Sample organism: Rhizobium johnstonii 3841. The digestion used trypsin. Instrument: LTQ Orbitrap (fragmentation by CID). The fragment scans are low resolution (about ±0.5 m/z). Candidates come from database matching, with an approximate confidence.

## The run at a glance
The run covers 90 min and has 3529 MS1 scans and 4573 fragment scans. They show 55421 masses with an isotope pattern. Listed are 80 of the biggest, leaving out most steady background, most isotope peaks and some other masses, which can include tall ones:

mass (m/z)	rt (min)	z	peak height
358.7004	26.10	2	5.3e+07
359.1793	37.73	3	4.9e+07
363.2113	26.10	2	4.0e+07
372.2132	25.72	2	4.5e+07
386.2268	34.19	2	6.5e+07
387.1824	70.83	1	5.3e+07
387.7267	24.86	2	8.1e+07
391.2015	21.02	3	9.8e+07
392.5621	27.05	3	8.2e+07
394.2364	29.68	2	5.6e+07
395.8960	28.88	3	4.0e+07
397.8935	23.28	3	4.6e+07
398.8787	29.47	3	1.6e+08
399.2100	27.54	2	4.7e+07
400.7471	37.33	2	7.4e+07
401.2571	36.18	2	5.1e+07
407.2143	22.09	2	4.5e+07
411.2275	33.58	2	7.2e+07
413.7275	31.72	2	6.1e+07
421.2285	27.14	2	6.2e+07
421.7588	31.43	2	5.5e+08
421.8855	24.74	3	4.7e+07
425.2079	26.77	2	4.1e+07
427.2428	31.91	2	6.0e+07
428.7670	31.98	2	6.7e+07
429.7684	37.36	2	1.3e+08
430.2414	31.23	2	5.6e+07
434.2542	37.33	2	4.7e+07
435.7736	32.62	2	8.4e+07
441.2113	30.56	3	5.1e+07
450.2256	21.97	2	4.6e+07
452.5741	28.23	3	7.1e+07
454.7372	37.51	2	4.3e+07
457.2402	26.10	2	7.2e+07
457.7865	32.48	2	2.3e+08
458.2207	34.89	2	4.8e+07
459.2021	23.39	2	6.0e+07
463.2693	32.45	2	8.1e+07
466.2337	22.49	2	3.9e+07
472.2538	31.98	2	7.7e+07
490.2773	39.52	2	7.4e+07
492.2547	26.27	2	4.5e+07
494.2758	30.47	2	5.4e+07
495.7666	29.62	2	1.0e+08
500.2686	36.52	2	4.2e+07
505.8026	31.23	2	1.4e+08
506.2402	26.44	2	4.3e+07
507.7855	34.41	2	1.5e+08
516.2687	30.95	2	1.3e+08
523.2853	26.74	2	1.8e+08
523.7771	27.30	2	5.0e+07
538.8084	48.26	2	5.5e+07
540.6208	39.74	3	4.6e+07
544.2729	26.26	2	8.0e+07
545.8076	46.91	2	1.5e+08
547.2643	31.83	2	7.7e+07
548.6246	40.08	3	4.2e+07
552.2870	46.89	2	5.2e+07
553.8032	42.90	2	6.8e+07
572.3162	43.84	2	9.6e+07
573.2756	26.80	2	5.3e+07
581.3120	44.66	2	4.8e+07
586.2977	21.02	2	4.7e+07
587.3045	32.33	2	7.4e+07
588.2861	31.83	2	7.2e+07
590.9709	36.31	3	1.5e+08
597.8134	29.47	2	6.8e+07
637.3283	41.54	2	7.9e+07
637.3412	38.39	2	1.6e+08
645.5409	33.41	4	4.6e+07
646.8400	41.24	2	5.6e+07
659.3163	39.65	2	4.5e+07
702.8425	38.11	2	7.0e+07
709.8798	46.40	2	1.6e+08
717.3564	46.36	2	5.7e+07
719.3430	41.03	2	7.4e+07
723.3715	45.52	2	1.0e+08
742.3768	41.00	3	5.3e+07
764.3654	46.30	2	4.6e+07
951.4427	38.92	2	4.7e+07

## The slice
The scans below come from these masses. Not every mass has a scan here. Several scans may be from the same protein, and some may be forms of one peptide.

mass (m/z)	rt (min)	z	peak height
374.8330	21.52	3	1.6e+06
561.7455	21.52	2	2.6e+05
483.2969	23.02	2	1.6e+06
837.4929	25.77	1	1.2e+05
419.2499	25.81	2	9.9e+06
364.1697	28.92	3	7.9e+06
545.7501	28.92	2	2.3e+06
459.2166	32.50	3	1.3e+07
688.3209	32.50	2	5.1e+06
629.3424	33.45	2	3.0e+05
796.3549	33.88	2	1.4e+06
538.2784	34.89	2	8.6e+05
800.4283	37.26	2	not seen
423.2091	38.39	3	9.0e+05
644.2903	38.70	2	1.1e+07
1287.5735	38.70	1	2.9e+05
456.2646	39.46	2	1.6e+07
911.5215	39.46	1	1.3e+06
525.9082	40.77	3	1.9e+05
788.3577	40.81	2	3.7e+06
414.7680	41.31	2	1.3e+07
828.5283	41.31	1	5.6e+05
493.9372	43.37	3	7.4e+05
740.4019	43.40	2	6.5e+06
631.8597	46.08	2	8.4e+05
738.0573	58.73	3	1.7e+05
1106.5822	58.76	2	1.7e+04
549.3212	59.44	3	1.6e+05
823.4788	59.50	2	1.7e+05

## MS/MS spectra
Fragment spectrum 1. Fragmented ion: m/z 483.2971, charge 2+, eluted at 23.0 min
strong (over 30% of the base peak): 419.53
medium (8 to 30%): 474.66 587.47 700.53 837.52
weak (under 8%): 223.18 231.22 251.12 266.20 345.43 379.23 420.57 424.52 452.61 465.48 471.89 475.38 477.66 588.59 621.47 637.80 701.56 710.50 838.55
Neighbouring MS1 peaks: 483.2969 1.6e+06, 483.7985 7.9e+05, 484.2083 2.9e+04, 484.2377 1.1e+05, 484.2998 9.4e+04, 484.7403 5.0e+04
Peptide call: KHILEAVR [0.99]
Protein: Chitooligosaccharide deacetylase (RL3587, Q1MDA1)
Annotated peaks: 266.20 (b2), 345.43 (y3), 419.53 (y7^2), 474.66 (precursor-18^2), 475.38 (b4-17), 587.47 (y5), 588.59 (y5 M+1), 621.47 (b5), 700.53 (y6), 701.56 (y6 M+1), 837.52 (y7), 838.55 (y7 M+1)

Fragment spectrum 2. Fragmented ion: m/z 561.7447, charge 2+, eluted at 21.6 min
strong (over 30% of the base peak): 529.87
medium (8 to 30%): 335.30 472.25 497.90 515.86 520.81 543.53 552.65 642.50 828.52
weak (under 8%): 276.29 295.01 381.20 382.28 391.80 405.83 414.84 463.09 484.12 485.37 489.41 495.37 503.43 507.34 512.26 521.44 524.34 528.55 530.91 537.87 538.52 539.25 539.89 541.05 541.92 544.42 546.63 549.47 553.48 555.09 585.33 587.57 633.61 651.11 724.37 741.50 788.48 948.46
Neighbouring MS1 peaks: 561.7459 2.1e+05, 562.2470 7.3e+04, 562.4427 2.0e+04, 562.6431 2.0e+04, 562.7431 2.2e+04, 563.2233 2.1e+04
Peptide call: M(ox)M(ox)SVGLHC(cam)R [0.99]
Protein: Chitooligosaccharide deacetylase (RL3587, Q1MDA1)
Annotated peaks: 295.01 (b2), 335.30 (y2), 405.83 (y7-18^2), 463.09 (b4-18), 472.25 (y3), 552.65 (precursor-18^2), 642.50 (y5), 741.50 (y6), 788.48 (b7), 828.52 (y7)

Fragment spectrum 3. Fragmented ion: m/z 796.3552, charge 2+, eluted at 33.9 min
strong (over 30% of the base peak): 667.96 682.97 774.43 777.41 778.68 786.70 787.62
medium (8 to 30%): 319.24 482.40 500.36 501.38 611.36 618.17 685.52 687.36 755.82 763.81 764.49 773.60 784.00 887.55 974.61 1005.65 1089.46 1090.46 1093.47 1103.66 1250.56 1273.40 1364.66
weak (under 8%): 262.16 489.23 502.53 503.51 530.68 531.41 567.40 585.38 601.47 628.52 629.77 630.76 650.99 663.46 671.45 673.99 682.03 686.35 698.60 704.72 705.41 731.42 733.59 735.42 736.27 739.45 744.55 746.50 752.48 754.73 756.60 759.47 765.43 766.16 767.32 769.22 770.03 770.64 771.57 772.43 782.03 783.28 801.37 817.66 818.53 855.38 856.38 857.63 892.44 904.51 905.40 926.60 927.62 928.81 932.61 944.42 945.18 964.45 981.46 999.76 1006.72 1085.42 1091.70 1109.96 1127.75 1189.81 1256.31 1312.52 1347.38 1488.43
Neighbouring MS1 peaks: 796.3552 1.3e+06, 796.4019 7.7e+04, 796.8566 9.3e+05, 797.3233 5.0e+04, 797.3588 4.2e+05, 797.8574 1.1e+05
Peptide call: NLNM(ox)ESIYEYGSR [0.99]
Protein: Chitooligosaccharide deacetylase (RL3587, Q1MDA1)
Annotated peaks: 262.16 (y2), 319.24 (y3), 482.40 (y4), 489.23 (b4), 611.36 (y5), 618.17 (b5), 682.97 (y11^2), 687.36 (b6-18), 705.41 (b6), 774.43 (y6), 801.37 (b7-17), 818.53 (b7), 887.55 (y7), 964.45 (b8-17), 974.61 (y8), 981.46 (b8), 1093.47 (b9-17), 1103.66 (y9), 1250.56 (y10), 1273.40 (b10), 1364.66 (y11)

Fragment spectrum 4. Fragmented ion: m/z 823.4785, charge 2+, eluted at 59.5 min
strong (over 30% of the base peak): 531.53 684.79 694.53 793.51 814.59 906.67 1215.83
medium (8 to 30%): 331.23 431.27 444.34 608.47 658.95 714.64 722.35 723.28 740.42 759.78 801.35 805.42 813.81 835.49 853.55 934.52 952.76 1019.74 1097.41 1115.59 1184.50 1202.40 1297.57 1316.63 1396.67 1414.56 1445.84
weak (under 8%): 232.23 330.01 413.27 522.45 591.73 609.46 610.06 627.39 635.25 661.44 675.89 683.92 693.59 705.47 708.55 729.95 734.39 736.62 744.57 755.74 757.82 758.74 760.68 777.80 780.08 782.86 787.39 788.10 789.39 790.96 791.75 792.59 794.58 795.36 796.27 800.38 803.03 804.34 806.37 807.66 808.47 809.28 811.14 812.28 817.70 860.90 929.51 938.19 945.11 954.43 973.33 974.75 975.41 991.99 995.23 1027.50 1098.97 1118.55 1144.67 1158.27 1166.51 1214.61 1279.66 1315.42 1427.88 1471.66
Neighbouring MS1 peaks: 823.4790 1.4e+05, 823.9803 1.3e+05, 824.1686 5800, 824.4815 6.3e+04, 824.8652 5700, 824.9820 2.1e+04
Peptide call: TVETPVLIVYSLVGR [0.99]
Protein: Poly(3-hydroxyalkanoate) polymerase subunit PhaC (pRL100105, Q1M841)
Annotated peaks: 232.23 (y2), 331.23 (y3), 413.27 (b4-18), 431.27 (b4), 444.34 (y4), 531.53 (y5), 608.47 (y11^2), 627.39 (b6), 658.95 (y12^2), 694.53 (y6), 714.64 (y13-18^2), 722.35 (b7-18), 740.42 (b7), 793.51 (y7), 794.58 (y7 M+1), 814.59 (precursor-18^2), 835.49 (b8-18), 853.55 (b8), 906.67 (y8), 934.52 (b9-18), 952.76 (b9), 1019.74 (y9), 1115.59 (b10), 1215.83 (y11), 1316.63 (y12), 1396.67 (b13-18), 1427.88 (y13-18), 1445.84 (y13)

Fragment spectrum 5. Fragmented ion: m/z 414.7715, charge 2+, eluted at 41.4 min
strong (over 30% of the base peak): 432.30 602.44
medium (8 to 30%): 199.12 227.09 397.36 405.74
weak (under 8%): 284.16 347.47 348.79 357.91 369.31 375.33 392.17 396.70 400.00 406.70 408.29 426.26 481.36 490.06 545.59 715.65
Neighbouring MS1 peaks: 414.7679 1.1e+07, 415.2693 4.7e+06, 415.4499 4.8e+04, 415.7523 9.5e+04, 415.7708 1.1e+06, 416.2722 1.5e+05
Peptide call: LLGIGSLR [0.99]
Protein: Serine protease (RL1419, Q1MJE6)
Annotated peaks: 199.12 (a2), 227.09 (b2), 284.16 (b3), 369.31 (a4), 375.33 (y3), 397.36 (b4), 405.74 (precursor-18^2), 432.30 (y4), 545.59 (y5), 602.44 (y6)

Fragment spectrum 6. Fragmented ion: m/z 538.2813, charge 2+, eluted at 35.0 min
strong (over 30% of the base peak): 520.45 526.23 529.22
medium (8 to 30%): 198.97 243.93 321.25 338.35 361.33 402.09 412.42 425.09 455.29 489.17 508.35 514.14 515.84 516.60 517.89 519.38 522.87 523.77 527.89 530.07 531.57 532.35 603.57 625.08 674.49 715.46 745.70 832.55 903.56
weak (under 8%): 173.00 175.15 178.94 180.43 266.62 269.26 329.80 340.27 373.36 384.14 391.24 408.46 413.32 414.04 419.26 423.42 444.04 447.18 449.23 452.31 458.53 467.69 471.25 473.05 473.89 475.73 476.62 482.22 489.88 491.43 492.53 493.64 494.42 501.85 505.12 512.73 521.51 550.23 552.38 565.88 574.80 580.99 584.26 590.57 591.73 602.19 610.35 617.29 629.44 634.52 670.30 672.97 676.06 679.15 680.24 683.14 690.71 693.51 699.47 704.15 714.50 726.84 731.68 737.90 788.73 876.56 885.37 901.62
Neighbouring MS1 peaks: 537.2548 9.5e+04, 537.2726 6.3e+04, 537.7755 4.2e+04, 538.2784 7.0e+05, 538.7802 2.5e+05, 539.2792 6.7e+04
Peptide call: TAASAAEIWR [0.99]
Protein: 3-methyl-2-oxobutanoate hydroxymethyltransferase (pRL110619, Q1M5B6)
Annotated peaks: 175.15 (y1), 361.33 (y2), 455.29 (b6-18), 529.22 (precursor-18^2), 603.57 (y4), 674.49 (y5), 715.46 (b8), 832.55 (y7), 901.62 (b9), 903.56 (y8)

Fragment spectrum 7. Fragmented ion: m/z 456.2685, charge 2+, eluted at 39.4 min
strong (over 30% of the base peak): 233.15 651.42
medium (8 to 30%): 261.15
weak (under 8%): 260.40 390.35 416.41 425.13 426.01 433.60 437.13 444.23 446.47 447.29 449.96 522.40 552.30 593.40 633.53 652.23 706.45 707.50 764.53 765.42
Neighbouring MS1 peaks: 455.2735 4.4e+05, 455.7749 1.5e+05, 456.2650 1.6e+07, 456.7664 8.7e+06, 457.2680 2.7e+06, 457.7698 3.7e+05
Peptide call: FIEYVLK [0.99]
Protein: Chitooligosaccharide deacetylase (RL3587, Q1MDA1)
Annotated peaks: 233.15 (a2), 260.40 (y2), 261.15 (b2), 390.35 (b3), 522.40 (y4), 651.42 (y5), 764.53 (y6)

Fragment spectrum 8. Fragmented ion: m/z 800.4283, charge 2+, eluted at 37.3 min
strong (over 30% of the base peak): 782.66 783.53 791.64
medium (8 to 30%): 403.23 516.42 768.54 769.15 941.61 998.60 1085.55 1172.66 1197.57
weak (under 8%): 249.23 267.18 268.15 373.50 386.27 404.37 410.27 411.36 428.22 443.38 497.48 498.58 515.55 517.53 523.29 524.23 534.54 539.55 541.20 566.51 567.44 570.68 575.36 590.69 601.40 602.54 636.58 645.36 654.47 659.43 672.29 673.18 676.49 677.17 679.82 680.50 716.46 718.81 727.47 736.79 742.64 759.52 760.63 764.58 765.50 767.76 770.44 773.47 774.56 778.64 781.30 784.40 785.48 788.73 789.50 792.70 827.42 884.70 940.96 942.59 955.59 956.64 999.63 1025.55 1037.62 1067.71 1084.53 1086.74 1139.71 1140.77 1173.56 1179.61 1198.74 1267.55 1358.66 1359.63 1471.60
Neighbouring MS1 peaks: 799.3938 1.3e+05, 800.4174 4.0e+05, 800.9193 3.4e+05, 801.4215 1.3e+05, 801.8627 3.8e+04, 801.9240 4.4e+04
Peptide call: KLWSSGPAGAEIPMR [0.90]
Protein: Serine protease (RL1419, Q1MJE6)
Annotated peaks: 403.23 (y3), 404.37 (y3 M+1), 410.27 (b3-18), 428.22 (b3), 516.42 (y4), 517.53 (y4 M+1), 602.54 (b5), 645.36 (y5), 659.43 (b6), 679.82 (y13^2), 716.46 (y6), 773.47 (y7), 774.56 (y7 M+1), 791.64 (precursor-18^2), 941.61 (y9), 942.59 (y9 M+1), 998.60 (y10), 999.63 (y10 M+1), 1084.53 (b11), 1085.55 (y11), 1086.74 (y11 M+1), 1172.66 (y12), 1173.56 (y12 M+1), 1197.57 (b12), 1198.74 (b12 M+1), 1358.66 (y13), 1359.63 (y13 M+1)

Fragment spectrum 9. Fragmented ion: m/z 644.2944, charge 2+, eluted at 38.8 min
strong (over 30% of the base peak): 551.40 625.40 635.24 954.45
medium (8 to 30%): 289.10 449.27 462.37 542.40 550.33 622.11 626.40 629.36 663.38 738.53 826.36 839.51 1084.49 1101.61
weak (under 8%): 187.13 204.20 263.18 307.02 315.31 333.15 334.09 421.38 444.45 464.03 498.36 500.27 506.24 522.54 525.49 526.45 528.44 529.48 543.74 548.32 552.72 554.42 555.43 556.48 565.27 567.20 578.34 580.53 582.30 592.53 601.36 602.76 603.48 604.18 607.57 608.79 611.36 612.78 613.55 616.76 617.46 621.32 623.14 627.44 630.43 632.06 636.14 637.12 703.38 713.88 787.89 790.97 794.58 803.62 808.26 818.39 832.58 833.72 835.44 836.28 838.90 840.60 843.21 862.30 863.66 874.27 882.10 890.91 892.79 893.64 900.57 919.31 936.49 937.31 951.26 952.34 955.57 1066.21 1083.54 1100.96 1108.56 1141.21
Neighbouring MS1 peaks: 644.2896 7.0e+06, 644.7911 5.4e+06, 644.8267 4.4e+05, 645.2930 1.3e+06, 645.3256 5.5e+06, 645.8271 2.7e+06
Peptide call: DAFDTLYEEGK [0.99]
Protein: Chitooligosaccharide deacetylase (RL3587, Q1MDA1)
Annotated peaks: 204.20 (y2), 315.31 (y3-18), 333.15 (y3), 449.27 (b4), 462.37 (y4), 542.40 (y9-18^2), 550.33 (b5), 551.40 (y9^2), 625.40 (y5), 626.40 (y5 M+1), 635.24 (precursor-18^2), 663.38 (b6), 738.53 (y6), 826.36 (b7), 839.51 (y7), 840.60 (y7 M+1), 936.49 (y8-18), 937.31 (y8-18 M+1), 954.45 (y8), 1083.54 (y9-18), 1084.49 (b9), 1101.61 (y9)

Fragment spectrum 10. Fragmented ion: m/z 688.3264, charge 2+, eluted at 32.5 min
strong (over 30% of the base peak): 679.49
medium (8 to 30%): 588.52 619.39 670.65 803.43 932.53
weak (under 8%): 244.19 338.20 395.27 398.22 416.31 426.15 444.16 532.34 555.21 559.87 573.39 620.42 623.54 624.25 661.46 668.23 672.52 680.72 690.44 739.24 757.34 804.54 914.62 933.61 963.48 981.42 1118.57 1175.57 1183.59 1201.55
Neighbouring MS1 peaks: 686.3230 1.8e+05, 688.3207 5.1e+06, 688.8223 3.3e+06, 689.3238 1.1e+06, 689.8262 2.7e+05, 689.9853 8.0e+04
Peptide call: EAGWEIASHGYR [0.99]
Protein: Chitooligosaccharide deacetylase (RL3587, Q1MDA1)
Annotated peaks: 338.20 (y2), 395.27 (y3), 426.15 (b4-18), 532.34 (y4), 555.21 (b5-18), 559.87 (y9^2), 588.52 (y10^2), 619.39 (y5), 620.42 (y5 M+1), 668.23 (b6-18), 679.49 (precursor-18^2), 690.44 (y6), 803.43 (y7), 804.54 (y7 M+1), 932.53 (y8), 933.61 (y8 M+1), 963.48 (b9-18), 981.42 (b9), 1183.59 (b11-18), 1201.55 (b11)

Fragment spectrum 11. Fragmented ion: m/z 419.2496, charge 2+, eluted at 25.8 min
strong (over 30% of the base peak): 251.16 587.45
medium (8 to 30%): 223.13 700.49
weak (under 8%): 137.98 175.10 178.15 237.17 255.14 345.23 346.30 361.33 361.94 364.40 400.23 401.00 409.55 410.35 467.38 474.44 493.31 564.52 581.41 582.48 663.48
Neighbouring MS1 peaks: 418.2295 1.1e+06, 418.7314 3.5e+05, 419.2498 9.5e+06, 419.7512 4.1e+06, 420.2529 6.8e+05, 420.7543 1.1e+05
Relative to scan 1, this peptide measures about 128.10 Da lighter. Shared peaks include that scan's y3, y5 and y6. Shifted by that mass: that scan's b5 to 493.31 (b4 here).
Peptide call: HILEAVR [0.99]
Protein: Chitooligosaccharide deacetylase (RL3587, Q1MDA1)
Annotated peaks: 175.10 (y1), 223.13 (a2), 251.16 (b2), 345.23 (y3), 364.40 (b3), 410.35 (precursor-18^2), 474.44 (y4), 493.31 (b4), 564.52 (b5), 587.45 (y5), 663.48 (b6), 700.49 (y6)

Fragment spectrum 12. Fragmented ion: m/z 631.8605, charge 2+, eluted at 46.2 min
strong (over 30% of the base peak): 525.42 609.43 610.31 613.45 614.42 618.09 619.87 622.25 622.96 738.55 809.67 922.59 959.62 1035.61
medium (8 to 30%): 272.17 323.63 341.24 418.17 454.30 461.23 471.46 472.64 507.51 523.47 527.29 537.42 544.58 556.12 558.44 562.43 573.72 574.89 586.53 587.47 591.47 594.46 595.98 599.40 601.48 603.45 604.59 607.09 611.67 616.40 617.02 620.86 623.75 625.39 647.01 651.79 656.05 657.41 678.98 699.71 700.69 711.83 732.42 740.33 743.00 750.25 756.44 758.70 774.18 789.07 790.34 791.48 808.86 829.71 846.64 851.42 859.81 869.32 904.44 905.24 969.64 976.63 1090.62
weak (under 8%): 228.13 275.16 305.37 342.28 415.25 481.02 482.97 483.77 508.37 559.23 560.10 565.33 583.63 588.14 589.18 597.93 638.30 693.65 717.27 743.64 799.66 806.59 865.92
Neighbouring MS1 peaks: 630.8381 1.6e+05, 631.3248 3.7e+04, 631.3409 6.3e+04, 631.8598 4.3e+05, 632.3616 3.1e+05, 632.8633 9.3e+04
Peptide call: NILLAPPSYFK [0.99]
Protein: Dihydrodipicolinate synthase (pRL120004, Q1M599)
Annotated peaks: 228.13 (b2), 341.24 (b3), 454.30 (b4), 525.42 (b5), 527.29 (y4-17), 622.96 (precursor-18^2), 738.55 (y6), 806.59 (b8), 809.67 (y7), 922.59 (y8), 969.64 (b9), 1035.61 (y9)

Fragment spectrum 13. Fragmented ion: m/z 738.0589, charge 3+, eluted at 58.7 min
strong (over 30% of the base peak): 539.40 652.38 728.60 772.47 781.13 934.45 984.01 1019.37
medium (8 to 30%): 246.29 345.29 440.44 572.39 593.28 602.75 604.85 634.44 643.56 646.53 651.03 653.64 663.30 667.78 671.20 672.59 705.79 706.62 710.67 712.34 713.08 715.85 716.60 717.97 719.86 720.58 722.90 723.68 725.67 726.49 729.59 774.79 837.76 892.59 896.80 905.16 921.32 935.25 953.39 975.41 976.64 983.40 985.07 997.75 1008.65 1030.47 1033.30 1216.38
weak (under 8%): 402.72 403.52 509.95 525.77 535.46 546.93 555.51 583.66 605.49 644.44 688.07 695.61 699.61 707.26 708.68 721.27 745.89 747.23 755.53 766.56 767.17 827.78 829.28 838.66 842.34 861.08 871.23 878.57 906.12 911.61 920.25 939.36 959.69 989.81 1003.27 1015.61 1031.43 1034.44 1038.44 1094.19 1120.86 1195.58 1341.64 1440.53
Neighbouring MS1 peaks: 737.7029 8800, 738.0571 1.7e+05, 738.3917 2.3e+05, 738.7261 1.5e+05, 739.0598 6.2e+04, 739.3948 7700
Peptide call: AGDPVVLADGIGEFVEANIVAR [0.99]
Protein: Serine protease (RL1419, Q1MJE6)
Annotated peaks: 246.29 (y2), 345.29 (y3), 440.44 (b5 or y4-18), 509.95 (y9^2), 539.40 (b6), 572.39 (y5), 634.44 (b7-18), 643.56 (y6), 644.44 (y6 M+1), 652.38 (b7), 688.07 (y13^2), 755.53 (y7-17), 772.47 (y7), 781.13 (y15^2), 837.76 (y16^2), 934.45 (b19^2), 984.01 (b20^2), 1008.65 (b11), 1019.37 (b21^2), 1341.64 (b14)

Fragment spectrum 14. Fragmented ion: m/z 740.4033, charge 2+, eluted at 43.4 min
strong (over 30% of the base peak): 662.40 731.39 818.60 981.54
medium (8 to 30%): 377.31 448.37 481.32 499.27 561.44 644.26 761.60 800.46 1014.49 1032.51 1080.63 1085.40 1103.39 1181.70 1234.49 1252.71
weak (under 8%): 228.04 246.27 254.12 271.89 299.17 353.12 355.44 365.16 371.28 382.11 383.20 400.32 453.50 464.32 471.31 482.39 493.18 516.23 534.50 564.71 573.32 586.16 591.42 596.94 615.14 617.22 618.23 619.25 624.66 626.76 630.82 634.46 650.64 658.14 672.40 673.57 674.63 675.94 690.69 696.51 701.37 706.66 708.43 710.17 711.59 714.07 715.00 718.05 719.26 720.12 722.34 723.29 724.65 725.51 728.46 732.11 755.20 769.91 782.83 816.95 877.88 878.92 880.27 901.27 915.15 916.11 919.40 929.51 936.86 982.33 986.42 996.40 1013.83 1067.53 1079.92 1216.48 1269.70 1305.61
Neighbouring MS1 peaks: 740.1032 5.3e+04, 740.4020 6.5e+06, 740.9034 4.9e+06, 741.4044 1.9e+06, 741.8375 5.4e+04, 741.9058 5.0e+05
Peptide call: VQATVYGVTLAMAR [0.99]
Protein: Chitooligosaccharide deacetylase (RL3587, Q1MDA1)
Annotated peaks: 246.27 (y2), 299.17 (b3), 377.31 (y3), 382.11 (b4-18), 400.32 (b4), 448.37 (y4), 481.32 (b5-18), 499.27 (b5), 561.44 (y5), 634.46 (a6), 644.26 (b6-18 or y6-18), 662.40 (y6 or b6), 701.37 (b7-18), 719.26 (b7), 720.12 (b7 M+1), 731.39 (precursor-18^2), 761.60 (y7), 800.46 (b8-18 or y8-18), 818.60 (y8), 919.40 (b9), 981.54 (y9), 1014.49 (b10-18), 1032.51 (b10), 1080.63 (y10), 1103.39 (b11), 1181.70 (y11), 1252.71 (y12), 1305.61 (b13)

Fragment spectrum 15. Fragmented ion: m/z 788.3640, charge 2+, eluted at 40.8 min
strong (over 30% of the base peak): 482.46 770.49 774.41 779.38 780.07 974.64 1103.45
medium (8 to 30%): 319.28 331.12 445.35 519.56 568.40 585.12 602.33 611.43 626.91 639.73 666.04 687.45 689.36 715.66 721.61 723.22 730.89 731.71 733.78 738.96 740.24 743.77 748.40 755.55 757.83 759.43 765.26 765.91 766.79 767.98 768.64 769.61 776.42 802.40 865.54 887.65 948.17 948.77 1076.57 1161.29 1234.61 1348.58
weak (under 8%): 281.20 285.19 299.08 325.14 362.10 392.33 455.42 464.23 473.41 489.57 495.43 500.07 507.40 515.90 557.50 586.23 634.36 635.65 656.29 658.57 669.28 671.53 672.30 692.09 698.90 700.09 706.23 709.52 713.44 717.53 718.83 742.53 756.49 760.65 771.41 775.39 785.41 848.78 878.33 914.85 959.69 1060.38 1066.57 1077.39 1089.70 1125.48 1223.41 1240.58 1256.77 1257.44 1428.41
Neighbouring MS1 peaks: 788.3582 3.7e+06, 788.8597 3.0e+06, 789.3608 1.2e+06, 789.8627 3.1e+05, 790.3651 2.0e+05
Compared with scan 3, this peptide measures about 15.98 Da lighter. The peaks in common include scan 3's y3, y4, y5, y6, y7, y8 and y9. Moved by the same mass: that scan's b4 to 473.41, b5 to 602.33, b6 to 689.36, b7 to 802.40, y10 to 1234.61.
Peptide call: NLNMESIYEYGSR [0.99]
Protein: Chitooligosaccharide deacetylase (RL3587, Q1MDA1)
Annotated peaks: 319.28 (y3), 325.14 (b3-17), 445.35 (a4), 455.42 (b4-18), 464.23 (y4-18), 473.41 (b4), 482.46 (y4), 585.12 (b5-17), 602.33 (b5), 611.43 (y5), 689.36 (b6), 774.41 (y6), 775.39 (y6 M+1), 779.38 (precursor-18^2), 785.41 (b7-17), 802.40 (b7), 887.65 (y7), 974.64 (y8), 1066.57 (a9), 1076.57 (b9-18), 1103.45 (y9), 1234.61 (y10), 1240.58 (b10-17), 1348.58 (y11)

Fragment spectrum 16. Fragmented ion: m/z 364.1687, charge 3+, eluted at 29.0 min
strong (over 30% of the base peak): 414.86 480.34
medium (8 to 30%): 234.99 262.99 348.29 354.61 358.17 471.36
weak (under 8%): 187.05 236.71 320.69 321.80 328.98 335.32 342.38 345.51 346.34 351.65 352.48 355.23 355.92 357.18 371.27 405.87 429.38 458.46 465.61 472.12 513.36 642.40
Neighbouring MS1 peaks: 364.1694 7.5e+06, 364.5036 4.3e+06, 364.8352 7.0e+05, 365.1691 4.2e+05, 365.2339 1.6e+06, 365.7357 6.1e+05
Peptide call: MMSVGLHC(cam)R [0.99]
Protein: Chitooligosaccharide deacetylase (RL3587, Q1MDA1)
Annotated peaks: 234.99 (a2), 262.99 (b2), 321.80 (y5^2), 358.17 (precursor-18^3), 371.27 (y6^2), 405.87 (y7-18^2), 414.86 (y7^2), 471.36 (y8-18^2), 480.34 (y8^2), 642.40 (y5)

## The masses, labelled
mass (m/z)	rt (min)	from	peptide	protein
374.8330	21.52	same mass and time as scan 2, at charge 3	M(ox)M(ox)SVGLHC(cam)R	Chitooligosaccharide deacetylase (Q1MDA1)
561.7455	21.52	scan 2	M(ox)M(ox)SVGLHC(cam)R	Chitooligosaccharide deacetylase (Q1MDA1)
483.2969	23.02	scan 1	KHILEAVR	Chitooligosaccharide deacetylase (Q1MDA1)
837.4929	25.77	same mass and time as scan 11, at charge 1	HILEAVR	Chitooligosaccharide deacetylase (Q1MDA1)
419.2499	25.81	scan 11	HILEAVR	Chitooligosaccharide deacetylase (Q1MDA1)
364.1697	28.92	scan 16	MMSVGLHC(cam)R	Chitooligosaccharide deacetylase (Q1MDA1)
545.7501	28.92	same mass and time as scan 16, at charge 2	MMSVGLHC(cam)R	Chitooligosaccharide deacetylase (Q1MDA1)
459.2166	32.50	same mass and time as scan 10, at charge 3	EAGWEIASHGYR	Chitooligosaccharide deacetylase (Q1MDA1)
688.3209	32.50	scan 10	EAGWEIASHGYR	Chitooligosaccharide deacetylase (Q1MDA1)
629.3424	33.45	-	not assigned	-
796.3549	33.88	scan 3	NLNM(ox)ESIYEYGSR	Chitooligosaccharide deacetylase (Q1MDA1)
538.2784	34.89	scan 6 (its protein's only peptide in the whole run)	TAASAAEIWR	3-methyl-2-oxobutanoate hydroxymethyltransferase (Q1M5B6) (rests on one peptide)
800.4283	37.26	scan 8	KLWSSGPAGAEIPMR	Serine protease (Q1MJE6)
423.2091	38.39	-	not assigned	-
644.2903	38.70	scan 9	DAFDTLYEEGK	Chitooligosaccharide deacetylase (Q1MDA1)
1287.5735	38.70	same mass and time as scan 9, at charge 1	DAFDTLYEEGK	Chitooligosaccharide deacetylase (Q1MDA1)
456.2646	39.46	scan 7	FIEYVLK	Chitooligosaccharide deacetylase (Q1MDA1)
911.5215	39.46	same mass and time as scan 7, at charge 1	FIEYVLK	Chitooligosaccharide deacetylase (Q1MDA1)
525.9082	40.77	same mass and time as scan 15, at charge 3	NLNMESIYEYGSR	Chitooligosaccharide deacetylase (Q1MDA1)
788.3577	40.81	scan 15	NLNMESIYEYGSR	Chitooligosaccharide deacetylase (Q1MDA1)
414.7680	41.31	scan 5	LLGIGSLR	Serine protease (Q1MJE6)
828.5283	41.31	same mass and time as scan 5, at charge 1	LLGIGSLR	Serine protease (Q1MJE6)
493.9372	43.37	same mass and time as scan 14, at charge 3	VQATVYGVTLAMAR	Chitooligosaccharide deacetylase (Q1MDA1)
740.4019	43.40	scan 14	VQATVYGVTLAMAR	Chitooligosaccharide deacetylase (Q1MDA1)
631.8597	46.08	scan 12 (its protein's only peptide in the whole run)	NILLAPPSYFK	Dihydrodipicolinate synthase (Q1M599) (rests on one peptide)
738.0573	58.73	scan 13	AGDPVVLADGIGEFVEANIVAR	Serine protease (Q1MJE6)
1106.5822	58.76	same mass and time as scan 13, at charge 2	AGDPVVLADGIGEFVEANIVAR	Serine protease (Q1MJE6)
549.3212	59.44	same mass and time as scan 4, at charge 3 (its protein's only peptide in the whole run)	TVETPVLIVYSLVGR	Poly(3-hydroxyalkanoate) polymerase subunit PhaC (Q1M841) (rests on one peptide)
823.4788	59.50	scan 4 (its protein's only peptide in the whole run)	TVETPVLIVYSLVGR	Poly(3-hydroxyalkanoate) polymerase subunit PhaC (Q1M841) (rests on one peptide)

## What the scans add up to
- Scans 1, 2, 3, 7, 9, 10, 11, 14, 15 and 16: 8 peptides of Chitooligosaccharide deacetylase (RL3587, Q1MDA1). These scans cover residues 69-81, 96-109, 119-130, 144-151, 238-248, 254-262 and 276-282 of its 307 residues.
- Scans 5, 8 and 13: 3 peptides of Serine protease (RL1419, Q1MJE6). These scans cover residues 133-154, 190-197 and 289-303 of its 330 residues.